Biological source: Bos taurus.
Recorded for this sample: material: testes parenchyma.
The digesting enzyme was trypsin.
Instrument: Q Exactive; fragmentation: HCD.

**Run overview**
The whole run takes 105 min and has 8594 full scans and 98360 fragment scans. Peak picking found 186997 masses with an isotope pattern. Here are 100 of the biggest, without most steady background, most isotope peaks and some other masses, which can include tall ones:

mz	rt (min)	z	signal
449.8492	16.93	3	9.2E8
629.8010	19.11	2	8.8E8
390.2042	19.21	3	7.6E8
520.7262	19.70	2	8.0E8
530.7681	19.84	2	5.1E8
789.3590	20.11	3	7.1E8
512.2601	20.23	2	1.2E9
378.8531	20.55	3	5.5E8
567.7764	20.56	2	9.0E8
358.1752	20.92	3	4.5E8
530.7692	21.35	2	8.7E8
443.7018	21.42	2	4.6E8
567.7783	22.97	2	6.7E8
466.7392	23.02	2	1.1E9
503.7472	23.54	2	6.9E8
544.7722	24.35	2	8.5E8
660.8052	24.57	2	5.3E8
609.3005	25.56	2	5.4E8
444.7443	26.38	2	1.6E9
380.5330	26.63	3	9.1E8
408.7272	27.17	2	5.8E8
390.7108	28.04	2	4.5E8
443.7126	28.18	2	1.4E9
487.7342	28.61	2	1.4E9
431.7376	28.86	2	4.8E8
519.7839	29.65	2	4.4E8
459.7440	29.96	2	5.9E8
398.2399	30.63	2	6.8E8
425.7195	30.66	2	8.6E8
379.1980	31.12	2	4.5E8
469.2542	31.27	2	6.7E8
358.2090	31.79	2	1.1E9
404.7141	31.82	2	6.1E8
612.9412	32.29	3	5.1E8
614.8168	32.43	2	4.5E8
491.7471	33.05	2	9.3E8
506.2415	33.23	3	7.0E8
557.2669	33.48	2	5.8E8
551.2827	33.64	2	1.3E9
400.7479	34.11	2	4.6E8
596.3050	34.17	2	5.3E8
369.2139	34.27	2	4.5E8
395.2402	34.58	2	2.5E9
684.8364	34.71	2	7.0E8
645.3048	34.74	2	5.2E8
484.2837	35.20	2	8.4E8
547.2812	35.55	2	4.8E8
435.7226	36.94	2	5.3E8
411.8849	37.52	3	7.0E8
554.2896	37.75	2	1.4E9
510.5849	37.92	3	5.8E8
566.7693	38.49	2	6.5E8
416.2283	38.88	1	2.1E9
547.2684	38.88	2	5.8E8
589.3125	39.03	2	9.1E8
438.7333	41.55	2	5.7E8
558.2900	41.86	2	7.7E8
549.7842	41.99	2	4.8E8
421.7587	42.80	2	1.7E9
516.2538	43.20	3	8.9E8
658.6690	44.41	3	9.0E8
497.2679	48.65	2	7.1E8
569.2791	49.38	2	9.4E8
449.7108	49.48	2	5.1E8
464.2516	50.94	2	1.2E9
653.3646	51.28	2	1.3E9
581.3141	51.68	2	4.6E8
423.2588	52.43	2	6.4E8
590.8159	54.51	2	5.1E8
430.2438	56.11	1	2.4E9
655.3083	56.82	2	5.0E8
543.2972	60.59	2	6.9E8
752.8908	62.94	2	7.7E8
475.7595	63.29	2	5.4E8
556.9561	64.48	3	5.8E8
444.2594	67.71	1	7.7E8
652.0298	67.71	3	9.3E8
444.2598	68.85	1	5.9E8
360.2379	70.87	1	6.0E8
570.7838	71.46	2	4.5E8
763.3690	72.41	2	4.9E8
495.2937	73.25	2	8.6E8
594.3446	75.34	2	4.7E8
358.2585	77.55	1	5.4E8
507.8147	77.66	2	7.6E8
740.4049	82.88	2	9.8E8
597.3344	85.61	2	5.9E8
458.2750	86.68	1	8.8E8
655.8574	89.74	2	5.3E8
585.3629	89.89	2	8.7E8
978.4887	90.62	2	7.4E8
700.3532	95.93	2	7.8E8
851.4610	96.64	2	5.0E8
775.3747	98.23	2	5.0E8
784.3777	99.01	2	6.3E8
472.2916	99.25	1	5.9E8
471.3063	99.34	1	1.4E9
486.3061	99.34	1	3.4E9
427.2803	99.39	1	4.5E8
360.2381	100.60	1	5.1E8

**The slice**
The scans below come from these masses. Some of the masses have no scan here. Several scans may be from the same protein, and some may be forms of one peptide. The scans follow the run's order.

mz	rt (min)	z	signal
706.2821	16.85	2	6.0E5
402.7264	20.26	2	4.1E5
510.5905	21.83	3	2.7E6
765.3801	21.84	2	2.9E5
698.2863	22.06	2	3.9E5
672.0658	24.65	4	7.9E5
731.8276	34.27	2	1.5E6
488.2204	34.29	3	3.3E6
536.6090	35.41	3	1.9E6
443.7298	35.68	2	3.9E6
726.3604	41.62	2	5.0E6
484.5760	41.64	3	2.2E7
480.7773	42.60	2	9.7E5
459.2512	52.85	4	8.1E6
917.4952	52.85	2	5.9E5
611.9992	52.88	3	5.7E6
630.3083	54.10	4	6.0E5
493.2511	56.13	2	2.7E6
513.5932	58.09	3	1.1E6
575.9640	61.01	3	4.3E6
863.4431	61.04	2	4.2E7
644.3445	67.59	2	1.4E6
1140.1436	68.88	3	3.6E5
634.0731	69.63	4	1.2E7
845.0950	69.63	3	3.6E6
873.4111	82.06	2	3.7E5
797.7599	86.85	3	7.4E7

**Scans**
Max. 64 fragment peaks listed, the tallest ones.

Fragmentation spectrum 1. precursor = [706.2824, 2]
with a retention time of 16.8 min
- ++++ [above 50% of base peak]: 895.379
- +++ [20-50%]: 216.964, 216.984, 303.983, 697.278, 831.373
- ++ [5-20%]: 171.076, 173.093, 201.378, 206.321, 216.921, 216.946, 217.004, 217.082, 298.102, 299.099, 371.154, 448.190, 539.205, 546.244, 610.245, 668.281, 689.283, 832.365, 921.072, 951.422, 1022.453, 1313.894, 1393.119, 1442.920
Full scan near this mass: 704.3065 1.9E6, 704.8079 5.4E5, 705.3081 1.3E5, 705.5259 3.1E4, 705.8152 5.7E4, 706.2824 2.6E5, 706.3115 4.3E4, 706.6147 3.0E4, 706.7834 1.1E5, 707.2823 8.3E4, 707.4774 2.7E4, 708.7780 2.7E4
Assignments:
539.205 → y4+
610.245 → y5+ +A
697.278 → y6+ +S
895.379 → y8+ +PT
448.190 → y8++
546.244 → y5-CH4SO+
298.102 → b3-H2O+
173.093 → a2+
Leading candidate: EADSNPTSAGM(ox)C(cam)R
Assignment confidence: 90%
Alternative assignments: none in contention
Source protein: Nuclear pore complex protein Nup85 (NUP85, Q3ZC98)

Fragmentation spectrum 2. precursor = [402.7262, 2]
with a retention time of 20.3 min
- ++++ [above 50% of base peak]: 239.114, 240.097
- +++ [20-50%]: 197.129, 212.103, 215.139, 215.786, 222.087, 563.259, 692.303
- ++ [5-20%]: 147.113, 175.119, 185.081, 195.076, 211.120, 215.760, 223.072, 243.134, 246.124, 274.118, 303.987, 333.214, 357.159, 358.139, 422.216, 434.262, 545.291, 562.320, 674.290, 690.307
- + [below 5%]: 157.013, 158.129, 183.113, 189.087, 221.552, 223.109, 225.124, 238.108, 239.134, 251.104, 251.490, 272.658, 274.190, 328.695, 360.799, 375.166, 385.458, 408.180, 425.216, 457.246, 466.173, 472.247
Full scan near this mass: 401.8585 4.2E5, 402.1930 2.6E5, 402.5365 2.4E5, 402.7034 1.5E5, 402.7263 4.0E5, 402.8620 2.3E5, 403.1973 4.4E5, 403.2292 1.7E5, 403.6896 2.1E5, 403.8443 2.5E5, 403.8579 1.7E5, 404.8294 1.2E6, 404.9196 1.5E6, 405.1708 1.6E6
Assignments:
147.113 → y1+ +K
333.214 → y3+ +SV
434.262 → y4+ +T
562.320 → y5+ +Q
243.134 → b2+ +EI
545.291 → y5-NH3+
272.658 → y5-H2O++
225.124 → b2-H2O+
215.139 → a2+
Leading candidate: EIQTSVK
Assignment confidence: 95%
Alternative assignments: none in contention
Source protein: Cytoskeleton associated protein 4 (CKAP4, F1ME65)

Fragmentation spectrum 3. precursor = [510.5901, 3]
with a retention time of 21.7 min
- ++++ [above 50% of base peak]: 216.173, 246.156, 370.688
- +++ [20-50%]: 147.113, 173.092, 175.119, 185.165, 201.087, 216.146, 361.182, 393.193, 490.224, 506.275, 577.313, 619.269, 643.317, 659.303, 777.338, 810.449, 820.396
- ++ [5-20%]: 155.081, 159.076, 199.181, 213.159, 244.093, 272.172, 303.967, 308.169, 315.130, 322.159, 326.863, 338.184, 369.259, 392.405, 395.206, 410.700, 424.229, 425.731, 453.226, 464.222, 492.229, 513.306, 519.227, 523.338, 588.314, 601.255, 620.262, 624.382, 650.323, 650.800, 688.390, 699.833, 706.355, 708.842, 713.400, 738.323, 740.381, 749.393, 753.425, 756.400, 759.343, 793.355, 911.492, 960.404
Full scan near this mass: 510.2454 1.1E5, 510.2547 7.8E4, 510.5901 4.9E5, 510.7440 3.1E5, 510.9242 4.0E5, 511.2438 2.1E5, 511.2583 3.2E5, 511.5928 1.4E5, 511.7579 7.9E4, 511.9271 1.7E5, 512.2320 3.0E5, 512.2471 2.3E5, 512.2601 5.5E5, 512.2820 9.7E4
Assignments:
175.119 → y1+ +R
246.156 → y2+ +A
361.182 → y3+ +D
490.224 → y4+ +E
619.269 → y5+ +E
777.338 → y7+ +GT
659.303 → y12++
708.842 → y13++ +V
213.159 → b2+ +IV
369.259 → b3+ +R
523.338 → b5+ +PG
624.382 → b6+ +T
753.425 → b7+ +E
810.449 → b8+ +G
911.492 → b9+ +T
601.255 → y5-H2O+
650.800 → y12-NH3++
699.833 → y13-H2O++
185.165 → a2+
Leading candidate: IVRPGTEGTEEDAR
Assignment confidence: 99%
Alternative assignments: none in contention
Source protein: Protein OS-9 (OS9, Q3MHX6)

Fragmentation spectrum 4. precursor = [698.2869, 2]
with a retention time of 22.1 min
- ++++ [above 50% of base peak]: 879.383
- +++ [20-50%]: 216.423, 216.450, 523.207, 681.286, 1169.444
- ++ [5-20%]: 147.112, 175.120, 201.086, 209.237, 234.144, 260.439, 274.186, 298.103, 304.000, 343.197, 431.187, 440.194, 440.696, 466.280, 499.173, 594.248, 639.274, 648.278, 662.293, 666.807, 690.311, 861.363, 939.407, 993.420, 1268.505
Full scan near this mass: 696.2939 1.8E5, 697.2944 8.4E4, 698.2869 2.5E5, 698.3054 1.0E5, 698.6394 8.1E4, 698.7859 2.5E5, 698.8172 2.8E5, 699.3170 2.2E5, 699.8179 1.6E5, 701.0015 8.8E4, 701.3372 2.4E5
Relative to scan 1, this peptide measures about 15.99 Da lighter. Moved by the same mass, divided by the ion's charge: that scan's y4+ to 523.207, y5+ to 594.248, y6+ to 681.286, y8+ to 879.383, y8++ to 440.194.
Assignments:
175.120 → y1+ +R
523.207 → y4+ +GMC(cam)
594.248 → y5+ +A
681.286 → y6+ +S
879.383 → y8+ +PT
440.194 → y8++
993.420 → y9+ +N
201.086 → b2+ +EA
861.363 → y8-H2O+
431.187 → y8-H2O++
298.103 → b3-H2O+
499.173 → b5-H2O+
440.696 → y8++ isotope
Leading candidate: EADSNPTSAGMC(cam)R
Assignment confidence: 99%
Alternative assignments: none in contention
Source protein: Nuclear pore complex protein Nup85 (NUP85, Q3ZC98)

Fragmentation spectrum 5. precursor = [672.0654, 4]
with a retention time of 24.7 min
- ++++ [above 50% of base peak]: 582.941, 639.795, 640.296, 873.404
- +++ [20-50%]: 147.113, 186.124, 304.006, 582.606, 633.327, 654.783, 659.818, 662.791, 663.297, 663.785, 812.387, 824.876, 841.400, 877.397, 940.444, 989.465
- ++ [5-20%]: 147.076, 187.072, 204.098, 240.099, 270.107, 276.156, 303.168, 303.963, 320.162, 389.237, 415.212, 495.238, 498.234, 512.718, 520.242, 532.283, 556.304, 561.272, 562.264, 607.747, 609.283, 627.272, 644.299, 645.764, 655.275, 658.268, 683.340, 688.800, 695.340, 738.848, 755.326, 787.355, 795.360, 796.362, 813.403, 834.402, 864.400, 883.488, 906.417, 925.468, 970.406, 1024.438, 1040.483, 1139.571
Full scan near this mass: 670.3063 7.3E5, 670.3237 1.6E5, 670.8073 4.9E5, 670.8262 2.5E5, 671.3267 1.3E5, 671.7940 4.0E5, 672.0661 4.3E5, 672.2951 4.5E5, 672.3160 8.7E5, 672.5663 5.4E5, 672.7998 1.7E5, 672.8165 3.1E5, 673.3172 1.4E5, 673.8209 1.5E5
Assignments:
147.113 → y1+ +K
520.242 → y4+ +PEM(ox)
989.465 → y8+
495.238 → y8++
659.818 → y11++ +TEV
695.340 → y12++ +A
738.848 → y13++ +S
796.362 → y14++ +D
824.876 → y15++ +G
873.404 → y16++ +P
582.606 → y16+++
186.124 → b2+ +GK
683.340 → b7+
812.387 → b8+ +E
940.444 → b9+ +Q
925.468 → y8-CH4SO+
787.355 → y14-H2O++
841.400 → y16-CH4SO++
864.400 → y16-H2O++
795.360 → b8-NH3+
639.795 → b13-H2O++
270.107 → internal PGD
627.272 → internal PNTGQE
582.941 → y16+++ isotope
640.296 → b13-H2O++ isotope
Leading candidate: GKPNTGQEQPGDSATEVPSREPEM(ox)K
Assignment confidence: 99%
Alternative assignments: none in contention
Source protein: Protein OS-9 (OS9, Q3MHX6)
Another precursor seems to contribute: YGVM(ox)DETTAQGR (2+, m/z 672.30): b3+ 320.162, y5+ 532.283, y6+ 633.327, y8+ 877.397, y9+ 1024.438

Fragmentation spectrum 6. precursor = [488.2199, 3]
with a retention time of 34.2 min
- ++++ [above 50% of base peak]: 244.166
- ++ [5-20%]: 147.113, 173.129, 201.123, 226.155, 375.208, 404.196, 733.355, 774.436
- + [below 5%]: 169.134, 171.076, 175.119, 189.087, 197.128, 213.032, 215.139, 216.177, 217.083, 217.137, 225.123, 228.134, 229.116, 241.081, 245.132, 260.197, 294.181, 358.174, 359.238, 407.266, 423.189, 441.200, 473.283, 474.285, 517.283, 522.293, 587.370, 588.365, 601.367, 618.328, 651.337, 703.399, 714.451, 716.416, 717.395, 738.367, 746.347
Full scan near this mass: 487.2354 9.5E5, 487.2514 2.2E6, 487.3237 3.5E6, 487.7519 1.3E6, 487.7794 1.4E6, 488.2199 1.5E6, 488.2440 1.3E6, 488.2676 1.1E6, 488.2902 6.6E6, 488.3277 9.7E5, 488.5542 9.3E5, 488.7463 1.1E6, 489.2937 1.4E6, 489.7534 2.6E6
Assignments:
147.113 → y1+ +K
294.181 → y2+ +F
407.266 → y3+ +L
522.293 → y4+ +D
651.337 → y5+ +E
738.367 → y6+ +S
217.083 → b2+ +SE
189.087 → a2+
Leading candidate: SEHQQDSEDLFK
Assignment confidence: 90%
Alternative assignments: none in contention
Source protein: Sad1 and UNC84 domain containing 2 (SUN2, F6PTU3)

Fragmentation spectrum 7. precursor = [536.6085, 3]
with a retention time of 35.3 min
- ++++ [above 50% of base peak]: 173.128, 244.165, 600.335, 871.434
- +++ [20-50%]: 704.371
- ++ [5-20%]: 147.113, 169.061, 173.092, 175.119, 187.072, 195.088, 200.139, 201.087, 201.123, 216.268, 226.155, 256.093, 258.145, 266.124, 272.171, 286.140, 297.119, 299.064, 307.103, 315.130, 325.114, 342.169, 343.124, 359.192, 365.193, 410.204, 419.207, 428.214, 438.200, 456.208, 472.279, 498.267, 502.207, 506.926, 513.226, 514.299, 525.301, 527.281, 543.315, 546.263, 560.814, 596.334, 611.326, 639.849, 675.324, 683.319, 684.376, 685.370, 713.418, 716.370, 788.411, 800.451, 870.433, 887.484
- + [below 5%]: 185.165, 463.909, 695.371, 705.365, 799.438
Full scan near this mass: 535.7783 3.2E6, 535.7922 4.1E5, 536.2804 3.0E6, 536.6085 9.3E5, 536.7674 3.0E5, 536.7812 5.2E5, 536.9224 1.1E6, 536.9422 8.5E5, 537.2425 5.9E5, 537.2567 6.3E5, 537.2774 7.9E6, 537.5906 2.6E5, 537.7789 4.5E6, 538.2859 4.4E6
Assignments:
175.119 → y1+ +R
799.438 → y6+
525.301 → y8++ +HL
560.814 → y9++ +A
596.334 → y10++ +A
639.849 → y11++ +S
704.371 → y12++ +E
201.087 → b2+ +AE
684.376 → y5-H2O+
685.370 → y5-NH3+
695.371 → y12-H2O++
173.092 → a2+
Leading candidate: AEESAAHLPEEIRR
Assignment confidence: 90%
Alternative assignments: none in contention
Source protein: Cytoskeleton associated protein 4 (CKAP4, F1ME65)
Another precursor seems to contribute: EGSSIGAIDPK (2+, m/z 537.28): y1+ 147.113, b2+ 187.072, y2+ 244.165, y3+ 359.192, y4+ 472.279, y5+ 543.315, y6+ 600.335, y7+ 713.418, y8+ 800.451, y9+ 887.484

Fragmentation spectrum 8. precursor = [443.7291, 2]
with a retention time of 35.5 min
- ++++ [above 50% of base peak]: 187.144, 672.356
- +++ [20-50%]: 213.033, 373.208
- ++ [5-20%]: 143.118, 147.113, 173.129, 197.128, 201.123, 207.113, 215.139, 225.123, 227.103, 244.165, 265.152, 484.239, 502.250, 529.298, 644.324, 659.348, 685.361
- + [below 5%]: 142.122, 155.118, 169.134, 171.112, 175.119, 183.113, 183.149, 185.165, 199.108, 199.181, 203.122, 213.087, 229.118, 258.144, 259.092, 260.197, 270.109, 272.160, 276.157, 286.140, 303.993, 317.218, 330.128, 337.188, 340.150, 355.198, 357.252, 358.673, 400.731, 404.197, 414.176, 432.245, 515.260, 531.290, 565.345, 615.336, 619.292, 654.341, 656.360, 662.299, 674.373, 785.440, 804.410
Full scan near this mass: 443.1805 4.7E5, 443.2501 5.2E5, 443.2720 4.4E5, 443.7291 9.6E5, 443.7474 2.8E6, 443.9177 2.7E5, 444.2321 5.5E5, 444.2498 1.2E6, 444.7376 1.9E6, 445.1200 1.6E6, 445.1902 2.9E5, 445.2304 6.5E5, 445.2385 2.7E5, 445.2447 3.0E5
Assignments:
147.113 → y1+ +K
260.197 → y2+ +L
317.218 → y3+ +G
432.245 → y4+ +D
529.298 → y5+ +P
265.152 → y5++
644.324 → y6+ +D
225.123 → b2-H2O+
340.150 → b3-H2O+
215.139 → a2+
Leading candidate: ELDPDGLK
Assignment confidence: 90%
Alternative assignments: none in contention
Source protein: Protein OS-9 (OS9, Q3MHX6)

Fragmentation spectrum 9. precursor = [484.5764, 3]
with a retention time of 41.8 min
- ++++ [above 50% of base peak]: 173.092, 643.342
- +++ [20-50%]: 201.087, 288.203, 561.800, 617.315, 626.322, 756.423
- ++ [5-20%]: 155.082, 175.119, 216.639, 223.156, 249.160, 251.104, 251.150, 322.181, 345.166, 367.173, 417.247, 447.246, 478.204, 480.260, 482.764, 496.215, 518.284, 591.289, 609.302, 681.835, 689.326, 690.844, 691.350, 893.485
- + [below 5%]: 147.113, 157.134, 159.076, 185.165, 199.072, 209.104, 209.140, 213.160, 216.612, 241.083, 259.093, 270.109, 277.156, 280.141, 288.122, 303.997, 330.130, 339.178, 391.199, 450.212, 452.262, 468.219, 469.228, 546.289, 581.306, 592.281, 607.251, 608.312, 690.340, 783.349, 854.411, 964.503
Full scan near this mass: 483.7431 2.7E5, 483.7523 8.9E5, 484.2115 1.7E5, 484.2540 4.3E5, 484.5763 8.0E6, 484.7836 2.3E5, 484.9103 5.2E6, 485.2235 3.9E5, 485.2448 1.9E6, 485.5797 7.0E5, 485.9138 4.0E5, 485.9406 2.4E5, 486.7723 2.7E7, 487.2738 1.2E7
Against scan 7, this peptide measures about 156.10 Da lighter. Shared peaks include that scan's b2+ and y1+. Moved by the same mass, divided by the ion's charge: scan 7's y6+ to 643.342 (y5+ here), y8++ to 447.246 (y7++ here), y9++ to 482.764 (y8++ here), y10++ to 518.284 (y9++ here), y11++ to 561.800 (y10++ here).
Assignments:
175.119 → y1+ +R
288.203 → y2+ +I
417.247 → y3+ +E
546.289 → y4+ +E
643.342 → y5+ +P
756.423 → y6+ +L
893.485 → y7+ +H
447.246 → y7++
482.764 → y8++ +A
518.284 → y9++ +A
561.800 → y10++ +S
626.322 → y11++ +E
690.844 → y12++ +E
201.087 → b2+ +AE
330.130 → b3+ +E
617.315 → y11-H2O++
681.835 → y12-H2O++
173.092 → a2+
159.076 → internal SA
209.104 → internal AH
223.156 → internal HL-CO
241.083 → internal EE-H2O
251.150 → internal HL
259.093 → internal EE
270.109 → internal ESA-H2O
280.141 → internal AAH
288.122 → internal ESA
367.173 → internal SAAH
469.228 → internal LPEE
691.350 → y12++ isotope
Leading candidate: AEESAAHLPEEIR
Assignment confidence: 99%
Alternative assignments: none in contention
Source protein: Cytoskeleton associated protein 4 (CKAP4, F1ME65)

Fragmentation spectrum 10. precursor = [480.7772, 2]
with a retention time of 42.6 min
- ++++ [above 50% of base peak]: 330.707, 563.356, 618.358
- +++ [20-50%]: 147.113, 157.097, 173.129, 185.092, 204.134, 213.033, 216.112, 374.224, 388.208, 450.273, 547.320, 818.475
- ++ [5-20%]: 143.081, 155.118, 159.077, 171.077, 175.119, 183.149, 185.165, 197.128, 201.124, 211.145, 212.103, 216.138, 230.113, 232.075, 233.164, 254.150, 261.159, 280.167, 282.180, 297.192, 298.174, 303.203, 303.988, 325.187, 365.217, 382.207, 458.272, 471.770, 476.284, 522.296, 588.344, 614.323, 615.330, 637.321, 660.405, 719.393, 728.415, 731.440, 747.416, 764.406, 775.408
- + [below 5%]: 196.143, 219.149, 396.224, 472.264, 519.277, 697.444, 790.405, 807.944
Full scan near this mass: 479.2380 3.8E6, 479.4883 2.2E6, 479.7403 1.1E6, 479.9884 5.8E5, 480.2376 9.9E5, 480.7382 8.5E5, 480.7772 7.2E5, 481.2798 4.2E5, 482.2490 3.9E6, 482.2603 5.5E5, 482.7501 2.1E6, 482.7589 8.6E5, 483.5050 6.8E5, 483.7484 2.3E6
Assignments:
175.119 → y1+ +R
476.284 → y4+ +SLT
547.320 → y5+ +A
618.358 → y6+ +A
731.440 → y7+ +I
818.475 → y8+ +S
143.081 → b2+ +AA
230.113 → b3+ +S
458.272 → y4-H2O+
212.103 → b3-H2O+
325.187 → b4-H2O+
396.224 → b5-H2O+
471.770 → p-H2O++
472.264 → p-NH3++
Leading candidate: AASIAASLTR
Assignment confidence: 99%
Alternative assignments: none in contention
Source protein: Sad1 and UNC84 domain containing 2 (SUN2, F6PTU3)

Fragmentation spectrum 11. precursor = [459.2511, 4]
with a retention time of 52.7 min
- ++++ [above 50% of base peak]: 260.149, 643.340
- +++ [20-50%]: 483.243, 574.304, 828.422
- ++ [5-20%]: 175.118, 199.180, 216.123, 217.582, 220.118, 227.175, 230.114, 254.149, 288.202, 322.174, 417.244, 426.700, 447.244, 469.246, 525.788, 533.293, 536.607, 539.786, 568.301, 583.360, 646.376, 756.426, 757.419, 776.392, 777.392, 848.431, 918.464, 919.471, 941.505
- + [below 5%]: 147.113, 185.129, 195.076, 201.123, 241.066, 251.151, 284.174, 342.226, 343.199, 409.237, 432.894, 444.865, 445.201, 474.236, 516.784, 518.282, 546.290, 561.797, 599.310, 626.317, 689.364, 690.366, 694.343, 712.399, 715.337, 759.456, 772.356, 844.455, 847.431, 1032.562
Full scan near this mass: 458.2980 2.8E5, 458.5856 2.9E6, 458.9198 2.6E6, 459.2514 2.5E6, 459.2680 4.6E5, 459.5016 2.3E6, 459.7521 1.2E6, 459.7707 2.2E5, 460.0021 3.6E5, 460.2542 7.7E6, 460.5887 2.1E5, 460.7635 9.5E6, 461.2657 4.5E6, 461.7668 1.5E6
Relative to scan 9, the neutral mass is about 382.27 Da heavier. The peaks in common include scan 9's y3+, y4+, y5+, y6+, y7++, y9++, y10++ and y11++. Moved by the same mass: scan 9's b2+ to 583.360 (b5+ here), b3+ to 712.399 (b6+ here).
Assignments:
175.118 → y1+ +R
288.202 → y2+ +I
417.244 → y3+ +E
546.290 → y4+ +E
643.340 → y5+ +P
322.174 → y5++
756.426 → y6+ +L
447.244 → y7++ +H
518.282 → y9++ +AA
561.797 → y10++ +S
626.317 → y11++ +E
536.607 → y14+++ +RAE
574.304 → y15+++ +L
227.175 → b2+ +IL
583.360 → b5+ +RAE
712.399 → b6+ +E
941.505 → b9+ +SAA
539.786 → b10++ +H
199.180 → a2+
Leading candidate: ILRAEESAAHLPEEIR
Assignment confidence: 99%
Alternative assignments: none in contention
Source protein: Cytoskeleton associated protein 4 (CKAP4, F1ME65)
Another precursor seems to contribute: TQILAASYELHK (3+, m/z 458.59): y1+ 147.113, b2+ 230.114, y2+ 284.174, b3+ 343.199, y5+ 689.364, y6+ 776.392, y7+ 847.431, y8+ 918.464

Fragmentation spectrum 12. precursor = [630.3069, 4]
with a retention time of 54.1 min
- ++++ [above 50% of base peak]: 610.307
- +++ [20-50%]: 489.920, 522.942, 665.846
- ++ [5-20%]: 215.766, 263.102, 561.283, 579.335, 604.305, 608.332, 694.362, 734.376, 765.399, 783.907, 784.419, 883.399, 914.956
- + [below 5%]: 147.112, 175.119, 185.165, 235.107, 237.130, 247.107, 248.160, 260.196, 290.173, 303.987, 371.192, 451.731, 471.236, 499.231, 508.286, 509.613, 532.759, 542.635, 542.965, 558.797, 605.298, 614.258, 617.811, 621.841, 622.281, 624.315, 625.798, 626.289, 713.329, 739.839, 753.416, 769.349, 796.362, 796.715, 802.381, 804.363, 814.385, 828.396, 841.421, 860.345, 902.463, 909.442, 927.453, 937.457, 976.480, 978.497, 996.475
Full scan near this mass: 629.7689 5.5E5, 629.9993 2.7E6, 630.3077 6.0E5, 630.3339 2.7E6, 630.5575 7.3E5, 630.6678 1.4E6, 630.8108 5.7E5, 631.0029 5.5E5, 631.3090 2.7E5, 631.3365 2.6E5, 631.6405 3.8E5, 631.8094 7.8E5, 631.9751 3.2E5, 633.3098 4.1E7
Assignments:
147.112 → y1+ +K
248.160 → y2+ +T
617.811 → y10++
739.839 → y12++ +ED
804.363 → y13++ +E
883.399 → y15++ +GT
769.349 → y20+++
802.381 → y21+++ +V
753.416 → b7+
604.305 → b16+++
185.165 → a2+
625.798 → p-H2O++++
Leading candidate: IVRPGTEGTEEDARWLTDEDTK
Assignment confidence: 90%
Alternative assignments: none in contention
Source protein: Protein OS-9 (OS9, Q3MHX6)

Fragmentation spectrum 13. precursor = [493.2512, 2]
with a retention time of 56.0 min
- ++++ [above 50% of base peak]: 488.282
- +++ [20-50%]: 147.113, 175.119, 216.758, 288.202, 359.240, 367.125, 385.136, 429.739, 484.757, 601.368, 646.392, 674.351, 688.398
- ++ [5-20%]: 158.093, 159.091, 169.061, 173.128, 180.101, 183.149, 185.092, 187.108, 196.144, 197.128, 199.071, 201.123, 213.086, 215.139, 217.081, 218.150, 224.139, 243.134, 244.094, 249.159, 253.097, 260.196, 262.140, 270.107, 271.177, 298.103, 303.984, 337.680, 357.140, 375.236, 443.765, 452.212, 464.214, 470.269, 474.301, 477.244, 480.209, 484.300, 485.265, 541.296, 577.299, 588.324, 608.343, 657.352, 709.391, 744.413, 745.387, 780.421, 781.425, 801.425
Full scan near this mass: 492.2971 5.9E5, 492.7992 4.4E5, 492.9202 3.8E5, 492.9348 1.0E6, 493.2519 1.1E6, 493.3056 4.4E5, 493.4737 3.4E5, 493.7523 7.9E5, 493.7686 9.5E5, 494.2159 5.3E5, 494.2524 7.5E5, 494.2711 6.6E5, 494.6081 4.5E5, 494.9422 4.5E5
Assignments:
175.119 → y1+ +R
288.202 → y2+ +L
359.240 → y3+ +A
488.282 → y4+ +E
601.368 → y5+ +L
688.398 → y6+ +S
169.061 → b2+ +(pyro)-QG
298.103 → b3+ +E
385.136 → b4+ +S
158.093 → y1-NH3+
271.177 → y2-NH3+
470.269 → y4-H2O+
367.125 → b4-H2O+
480.209 → b5-H2O+
270.107 → a3+
357.140 → a4+
Leading candidate: (pyro)-QGESLEALR
Assignment confidence: 99%
Alternative assignments: none in contention
Source protein: Cytoskeleton associated protein 4 (CKAP4, F1ME65)

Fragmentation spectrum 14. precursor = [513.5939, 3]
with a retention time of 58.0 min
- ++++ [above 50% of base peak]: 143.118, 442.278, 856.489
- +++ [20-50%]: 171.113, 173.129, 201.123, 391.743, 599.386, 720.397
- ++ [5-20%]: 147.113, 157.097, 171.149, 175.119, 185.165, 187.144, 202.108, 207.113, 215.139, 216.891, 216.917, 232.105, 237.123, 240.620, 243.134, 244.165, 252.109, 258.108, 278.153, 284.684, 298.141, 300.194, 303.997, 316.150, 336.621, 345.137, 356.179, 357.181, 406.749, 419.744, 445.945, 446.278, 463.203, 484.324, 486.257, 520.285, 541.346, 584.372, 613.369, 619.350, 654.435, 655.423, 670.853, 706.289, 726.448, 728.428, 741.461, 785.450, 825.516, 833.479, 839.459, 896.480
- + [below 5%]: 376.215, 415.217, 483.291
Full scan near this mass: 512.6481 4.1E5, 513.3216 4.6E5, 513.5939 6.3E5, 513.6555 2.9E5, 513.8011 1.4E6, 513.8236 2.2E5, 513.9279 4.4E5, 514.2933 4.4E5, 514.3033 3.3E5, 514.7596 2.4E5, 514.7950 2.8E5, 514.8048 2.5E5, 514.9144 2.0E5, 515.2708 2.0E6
Assignments:
147.113 → y1+ +K
278.153 → y2+ +M
520.285 → y4+ +LE
619.350 → y5+ +V
720.397 → y6+ +T
833.479 → y7+ +L
252.109 → b3+ +HGG
463.203 → b5+ +PN
232.105 → b5++
706.289 → b7+ +QD
345.137 → b7-NH3++
Leading candidate: HGGPNQDLTVLEMK
Assignment confidence: 90%
Alternative assignments: none in contention
Source protein: Protein OS-9 (OS9, Q3MHX6)
Another precursor seems to contribute: AVDSLVPIGR (2+, m/z 513.80): b2+ 171.113, y1+ 175.119, y4+ 442.278, b5+ 486.257, y5+ 541.346, y7+ 741.461, y8+ 856.489

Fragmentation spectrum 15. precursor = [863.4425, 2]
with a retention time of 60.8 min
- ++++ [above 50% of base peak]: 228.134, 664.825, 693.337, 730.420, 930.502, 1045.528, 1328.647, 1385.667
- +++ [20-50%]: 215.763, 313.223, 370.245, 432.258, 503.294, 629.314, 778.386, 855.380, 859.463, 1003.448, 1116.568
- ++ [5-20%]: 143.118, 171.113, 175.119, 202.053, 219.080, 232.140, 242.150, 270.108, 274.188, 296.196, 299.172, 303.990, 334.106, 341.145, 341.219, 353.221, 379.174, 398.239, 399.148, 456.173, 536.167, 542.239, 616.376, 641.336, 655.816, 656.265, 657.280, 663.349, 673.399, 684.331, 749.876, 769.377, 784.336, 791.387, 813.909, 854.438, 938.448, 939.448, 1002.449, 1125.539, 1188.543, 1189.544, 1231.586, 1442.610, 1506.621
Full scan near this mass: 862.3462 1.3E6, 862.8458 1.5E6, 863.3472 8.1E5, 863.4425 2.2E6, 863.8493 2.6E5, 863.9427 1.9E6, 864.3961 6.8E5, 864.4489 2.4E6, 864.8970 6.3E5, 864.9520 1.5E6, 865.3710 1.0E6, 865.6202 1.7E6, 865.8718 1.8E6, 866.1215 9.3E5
Assignments:
175.119 → y1+ +R
274.188 → y2+ +V
432.258 → y4+ +GT
503.294 → y5+ +A
616.376 → y6+ +L
673.399 → y7+ +G
730.420 → y8+ +G
859.463 → y9+ +E
930.502 → y10+ +A
1045.528 → y11+ +D
1116.568 → y12+ +A
1231.586 → y13+ +D
1328.647 → y14+ +P
664.825 → y14++
1385.667 → y15+ +G
693.337 → y15++
749.876 → y16++ +L
778.386 → y17++ +G
813.909 → y18++ +A
171.113 → b2+ +VA
228.134 → b3+ +G
341.219 → b4+ +L
398.239 → b5+ +G
655.816 → y14-H2O++
684.331 → y15-H2O++
769.377 → y17-H2O++
663.349 → b8-H2O+
143.118 → a2+
313.223 → a4+
370.245 → a5+
854.438 → p-H2O++
242.150 → internal AGL
270.108 → internal GPD
299.172 → internal AGLG
341.145 → internal GPDA
399.148 → internal PDAD
Leading candidate: VAGLGPDADAEGGLAGTVR
Assignment confidence: 99%
Alternative assignments: none in contention
Source protein: Cytoskeleton associated protein 4 (CKAP4, F1ME65)
Another precursor seems to contribute: AM(ox)DSDWFAQNYM(ox)GR (2+, m/z 862.35): b2+ 219.080, y2+ 232.140, b3+ 334.106, y3+ 379.174, b5+ 536.167, y4+ 542.239, y6+ 784.336, y7+ 855.380, y8+ 1002.449

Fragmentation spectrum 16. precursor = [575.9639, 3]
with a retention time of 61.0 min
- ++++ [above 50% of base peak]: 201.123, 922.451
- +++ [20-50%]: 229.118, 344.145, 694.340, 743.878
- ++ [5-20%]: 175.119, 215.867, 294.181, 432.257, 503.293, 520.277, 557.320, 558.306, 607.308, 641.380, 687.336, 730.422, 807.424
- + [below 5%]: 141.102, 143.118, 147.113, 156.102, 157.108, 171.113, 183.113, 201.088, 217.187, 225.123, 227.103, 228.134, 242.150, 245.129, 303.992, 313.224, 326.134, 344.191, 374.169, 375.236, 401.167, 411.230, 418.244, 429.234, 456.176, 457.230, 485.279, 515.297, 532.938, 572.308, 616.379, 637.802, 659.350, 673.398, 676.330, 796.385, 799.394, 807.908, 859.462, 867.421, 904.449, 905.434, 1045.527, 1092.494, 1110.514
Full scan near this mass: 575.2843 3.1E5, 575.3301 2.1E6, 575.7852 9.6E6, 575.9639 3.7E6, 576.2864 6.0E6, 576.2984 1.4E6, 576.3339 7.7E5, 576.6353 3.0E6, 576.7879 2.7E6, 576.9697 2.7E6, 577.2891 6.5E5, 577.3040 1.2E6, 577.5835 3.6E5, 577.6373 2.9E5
The same neutral mass as scan 15, in a different charge state and at about the same time. The peaks in common include that scan's y1+, y4+, y5+, y6+, y7+, y8+, y9+ and y11+.
Assignments:
175.119 → y1+ +R
375.236 → y3+ +TV
432.257 → y4+ +G
503.293 → y5+ +A
616.379 → y6+ +L
673.398 → y7+ +G
730.422 → y8+ +G
859.462 → y9+ +E
1045.527 → y11+ +DA
171.113 → b2+ +VA
228.134 → b3+ +G
796.385 → b9+
867.421 → b10+ +A
1110.514 → b13+ +EGG
157.108 → y1-H2O+
485.279 → y5-H2O+
1092.494 → b13-H2O+
143.118 → a2+
Leading candidate: VAGLGPDADAEGGLAGTVR
Assignment confidence: 99%
Alternative assignments: none in contention
Source protein: Cytoskeleton associated protein 4 (CKAP4, F1ME65)
Another precursor seems to contribute: DIDISSPEFK (2+, m/z 575.79): y1+ 147.113, b2+ 229.118, y2+ 294.181, b3+ 344.145, b4+ 457.230, y4+ 520.277, y5+ 607.308, y6+ 694.340, y7+ 807.424, y8+ 922.451

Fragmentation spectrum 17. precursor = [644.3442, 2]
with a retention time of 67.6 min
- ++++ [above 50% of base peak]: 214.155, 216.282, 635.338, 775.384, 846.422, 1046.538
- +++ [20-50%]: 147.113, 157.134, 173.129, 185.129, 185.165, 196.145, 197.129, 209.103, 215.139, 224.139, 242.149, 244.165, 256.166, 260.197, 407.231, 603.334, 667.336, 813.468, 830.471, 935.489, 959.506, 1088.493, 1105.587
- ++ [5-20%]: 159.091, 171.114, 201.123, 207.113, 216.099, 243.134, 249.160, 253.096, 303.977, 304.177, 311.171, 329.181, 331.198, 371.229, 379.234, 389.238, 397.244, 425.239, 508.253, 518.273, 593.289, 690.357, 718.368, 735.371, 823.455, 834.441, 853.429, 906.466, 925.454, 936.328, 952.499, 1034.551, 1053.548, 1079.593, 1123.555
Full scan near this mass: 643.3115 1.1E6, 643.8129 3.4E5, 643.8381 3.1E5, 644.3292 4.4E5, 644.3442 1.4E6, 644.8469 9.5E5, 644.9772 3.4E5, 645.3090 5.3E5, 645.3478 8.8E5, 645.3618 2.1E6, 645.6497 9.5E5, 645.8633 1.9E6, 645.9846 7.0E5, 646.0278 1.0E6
Assignments:
147.113 → y1+ +K
260.197 → y2+ +L
389.238 → y3+ +E
603.334 → y5+ +VD
718.368 → y6+ +D
775.384 → y7+ +G
846.422 → y8+ +A
959.506 → y9+ +L
1046.538 → y10+ +S
242.149 → b2+ +QL
329.181 → b3+ +S
371.229 → y3-H2O+
224.139 → b2-H2O+
311.171 → b3-H2O+
425.239 → b4-NH3+
667.336 → b7-H2O+
1123.555 → b11-H2O+
214.155 → a2+
635.338 → p-H2O++
157.134 → internal LA-CO
173.129 → internal LS-CO
185.129 → internal LA
201.123 → internal LS
215.139 → internal EL-CO
243.134 → internal EL
Leading candidate: QLSLAGDVDELK
Assignment confidence: 99%
Alternative assignments: none in contention
Source protein: Cytoskeleton associated protein 4 (CKAP4, F1ME65)

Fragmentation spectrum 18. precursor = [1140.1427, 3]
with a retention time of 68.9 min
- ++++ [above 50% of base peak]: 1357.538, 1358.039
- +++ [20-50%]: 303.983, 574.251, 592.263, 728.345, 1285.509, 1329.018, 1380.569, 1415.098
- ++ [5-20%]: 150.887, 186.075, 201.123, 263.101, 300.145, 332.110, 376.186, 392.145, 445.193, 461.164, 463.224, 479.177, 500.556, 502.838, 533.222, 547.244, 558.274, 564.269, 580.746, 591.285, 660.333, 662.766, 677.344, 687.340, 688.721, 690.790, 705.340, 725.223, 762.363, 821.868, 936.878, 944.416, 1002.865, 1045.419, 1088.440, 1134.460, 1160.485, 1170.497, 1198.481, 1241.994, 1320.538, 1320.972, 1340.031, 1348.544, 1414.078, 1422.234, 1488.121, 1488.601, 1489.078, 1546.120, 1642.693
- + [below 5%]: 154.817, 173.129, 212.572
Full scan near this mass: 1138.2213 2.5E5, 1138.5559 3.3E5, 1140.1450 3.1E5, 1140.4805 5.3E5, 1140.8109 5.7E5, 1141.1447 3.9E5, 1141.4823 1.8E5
Assignments:
463.224 → y5+
591.285 → y6+ +Q
728.345 → y7+ +H
944.416 → y9+ +TD
1160.485 → y11+ +SE
580.746 → y11++
1380.569 → y13+ +GY
690.790 → y13++
1642.693 → y15+ +YV
821.868 → y15++
936.878 → y17++ +DD
1088.440 → y20++ +SSE
1198.481 → y22++ +GY
1241.994 → y23++ +S
1285.509 → y24++ +S
1329.018 → y25++ +S
1357.538 → y26++ +G
1414.078 → y27++ +L
201.123 → b2+ +LS
445.193 → b4+ +ED
592.263 → b5+ +F
705.340 → b6+ +L
762.363 → b7+ +G
1320.538 → y25-NH3++
1348.544 → y26-H2O++
574.251 → b5-H2O+
687.340 → b6-H2O+
173.129 → a2+
1134.460 → p-NH3+++
263.101 → internal DF
332.110 → internal SED
376.186 → internal DFL
392.145 → internal EDF
479.177 → internal SEDF
1358.039 → y26++ isotope
Leading candidate: LSEDFLGSSSGYSSEDDYVGYSETDHQGSGSR
Assignment confidence: 99%
Alternative assignments: none in contention
Source protein: Sad1 and UNC84 domain containing 2 (SUN2, F6PTU3)

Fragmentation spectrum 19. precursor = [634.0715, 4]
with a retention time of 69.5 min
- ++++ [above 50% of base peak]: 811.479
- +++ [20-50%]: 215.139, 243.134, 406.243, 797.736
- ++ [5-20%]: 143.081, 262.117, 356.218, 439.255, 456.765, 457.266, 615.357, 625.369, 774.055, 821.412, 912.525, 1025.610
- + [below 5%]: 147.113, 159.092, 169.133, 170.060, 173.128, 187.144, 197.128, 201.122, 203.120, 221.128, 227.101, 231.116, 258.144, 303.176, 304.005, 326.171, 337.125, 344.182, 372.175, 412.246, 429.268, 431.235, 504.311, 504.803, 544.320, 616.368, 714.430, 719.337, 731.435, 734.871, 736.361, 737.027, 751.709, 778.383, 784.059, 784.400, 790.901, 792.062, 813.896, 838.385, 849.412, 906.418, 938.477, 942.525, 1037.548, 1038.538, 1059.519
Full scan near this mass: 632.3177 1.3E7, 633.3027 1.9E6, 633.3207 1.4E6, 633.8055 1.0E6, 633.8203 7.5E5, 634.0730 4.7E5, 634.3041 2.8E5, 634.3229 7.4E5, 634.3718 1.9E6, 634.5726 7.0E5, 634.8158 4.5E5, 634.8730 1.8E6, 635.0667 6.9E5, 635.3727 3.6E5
Assignments:
147.113 → y1+ +K
790.901 → y14++
736.361 → y19+++
774.055 → y20+++ +L
797.736 → y21+++ +A
821.412 → y22+++ +A
143.081 → b2+ +AA
849.412 → b16++
258.144 → y2-NH3+
Leading candidate: AAALRPEEDGAFRPSEAFETLQK
Assignment confidence: 90%
Alternative assignments: none in contention
Source protein: Cytoskeleton associated protein 4 (CKAP4, F1ME65)

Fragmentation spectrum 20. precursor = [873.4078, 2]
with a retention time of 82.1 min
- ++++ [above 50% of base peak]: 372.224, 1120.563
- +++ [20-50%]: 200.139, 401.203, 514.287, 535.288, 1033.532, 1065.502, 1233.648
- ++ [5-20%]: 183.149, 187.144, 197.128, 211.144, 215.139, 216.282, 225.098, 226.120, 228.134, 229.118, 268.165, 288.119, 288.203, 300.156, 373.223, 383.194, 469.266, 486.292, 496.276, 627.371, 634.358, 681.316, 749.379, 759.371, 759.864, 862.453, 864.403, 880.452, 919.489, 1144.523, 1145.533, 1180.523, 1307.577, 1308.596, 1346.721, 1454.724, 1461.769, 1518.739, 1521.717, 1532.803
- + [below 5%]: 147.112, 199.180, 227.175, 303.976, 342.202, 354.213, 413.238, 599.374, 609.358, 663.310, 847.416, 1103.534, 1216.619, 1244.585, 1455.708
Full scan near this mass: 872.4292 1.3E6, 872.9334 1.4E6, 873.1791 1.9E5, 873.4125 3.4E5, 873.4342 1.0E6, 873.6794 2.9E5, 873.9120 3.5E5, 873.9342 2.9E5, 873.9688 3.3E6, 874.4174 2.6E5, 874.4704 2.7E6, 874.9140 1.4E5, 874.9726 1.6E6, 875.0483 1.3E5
Assignments:
288.203 → y2+ +LR
1065.502 → y8+
1180.523 → y9+ +D
1521.717 → y12+ +LLD
225.098 → b2+ +HS
681.316 → b6+
663.310 → b6-H2O+
864.403 → p-H2O++
Leading candidate: HSLLDDPYWSEDLR
Assignment confidence: 90%
Alternative assignments: none in contention
Source protein: Sad1 and UNC84 domain containing 2 (SUN2, F6PTU3)

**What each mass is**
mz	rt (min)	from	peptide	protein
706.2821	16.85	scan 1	EADSNPTSAGM(ox)C(cam)R	NUP85
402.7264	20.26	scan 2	EIQTSVK	CKAP4
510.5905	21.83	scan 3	IVRPGTEGTEEDAR	OS9
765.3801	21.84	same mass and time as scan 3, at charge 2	IVRPGTEGTEEDAR	OS9
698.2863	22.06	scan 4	EADSNPTSAGMC(cam)R	NUP85
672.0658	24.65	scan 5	GKPNTGQEQPGDSATEVPSREPEM(ox)K	OS9
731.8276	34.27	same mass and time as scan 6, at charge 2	SEHQQDSEDLFK	SUN2
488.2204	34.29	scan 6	SEHQQDSEDLFK	SUN2
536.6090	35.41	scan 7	AEESAAHLPEEIRR	CKAP4
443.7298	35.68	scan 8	ELDPDGLK	OS9
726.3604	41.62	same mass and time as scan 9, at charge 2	AEESAAHLPEEIR	CKAP4
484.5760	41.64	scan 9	AEESAAHLPEEIR	CKAP4
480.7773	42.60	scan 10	AASIAASLTR	SUN2
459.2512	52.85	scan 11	ILRAEESAAHLPEEIR	CKAP4
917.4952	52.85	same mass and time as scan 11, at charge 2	ILRAEESAAHLPEEIR	CKAP4
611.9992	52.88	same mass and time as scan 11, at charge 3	ILRAEESAAHLPEEIR	CKAP4
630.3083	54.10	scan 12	IVRPGTEGTEEDARWLTDEDTK	OS9
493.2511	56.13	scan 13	(pyro)-QGESLEALR	CKAP4
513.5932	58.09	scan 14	HGGPNQDLTVLEMK	OS9
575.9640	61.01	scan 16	VAGLGPDADAEGGLAGTVR	CKAP4
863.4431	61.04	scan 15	VAGLGPDADAEGGLAGTVR	CKAP4
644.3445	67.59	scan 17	QLSLAGDVDELK	CKAP4
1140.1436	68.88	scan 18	LSEDFLGSSSGYSSEDDYVGYSETDHQGSGSR	SUN2
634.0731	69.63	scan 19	AAALRPEEDGAFRPSEAFETLQK	CKAP4
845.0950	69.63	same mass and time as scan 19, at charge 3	AAALRPEEDGAFRPSEAFETLQK	CKAP4
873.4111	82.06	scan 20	HSLLDDPYWSEDLR	SUN2
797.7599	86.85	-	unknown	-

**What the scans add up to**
- Scans 2, 7, 9, 11, 13, 15, 16, 17 and 19: 8 peptides of Cytoskeleton associated protein 4 (CKAP4, F1ME65). These scans cover residues 285-291, 346-362, 372-394, 420-428, 445-463 and 469-480 of its 589 residues.
- Scans 3, 5, 8, 12 and 14: 5 peptides of Protein OS-9 (OS9, Q3MHX6). These scans cover residues 379-403, 474-481, 550-563 and 595-616 of its 667 residues.
- Scans 6, 10, 18 and 20: 4 peptides of Sad1 and UNC84 domain containing 2 (SUN2, F6PTU3). These scans cover residues 184-207, 230-261 and 472-483 of its 825 residues.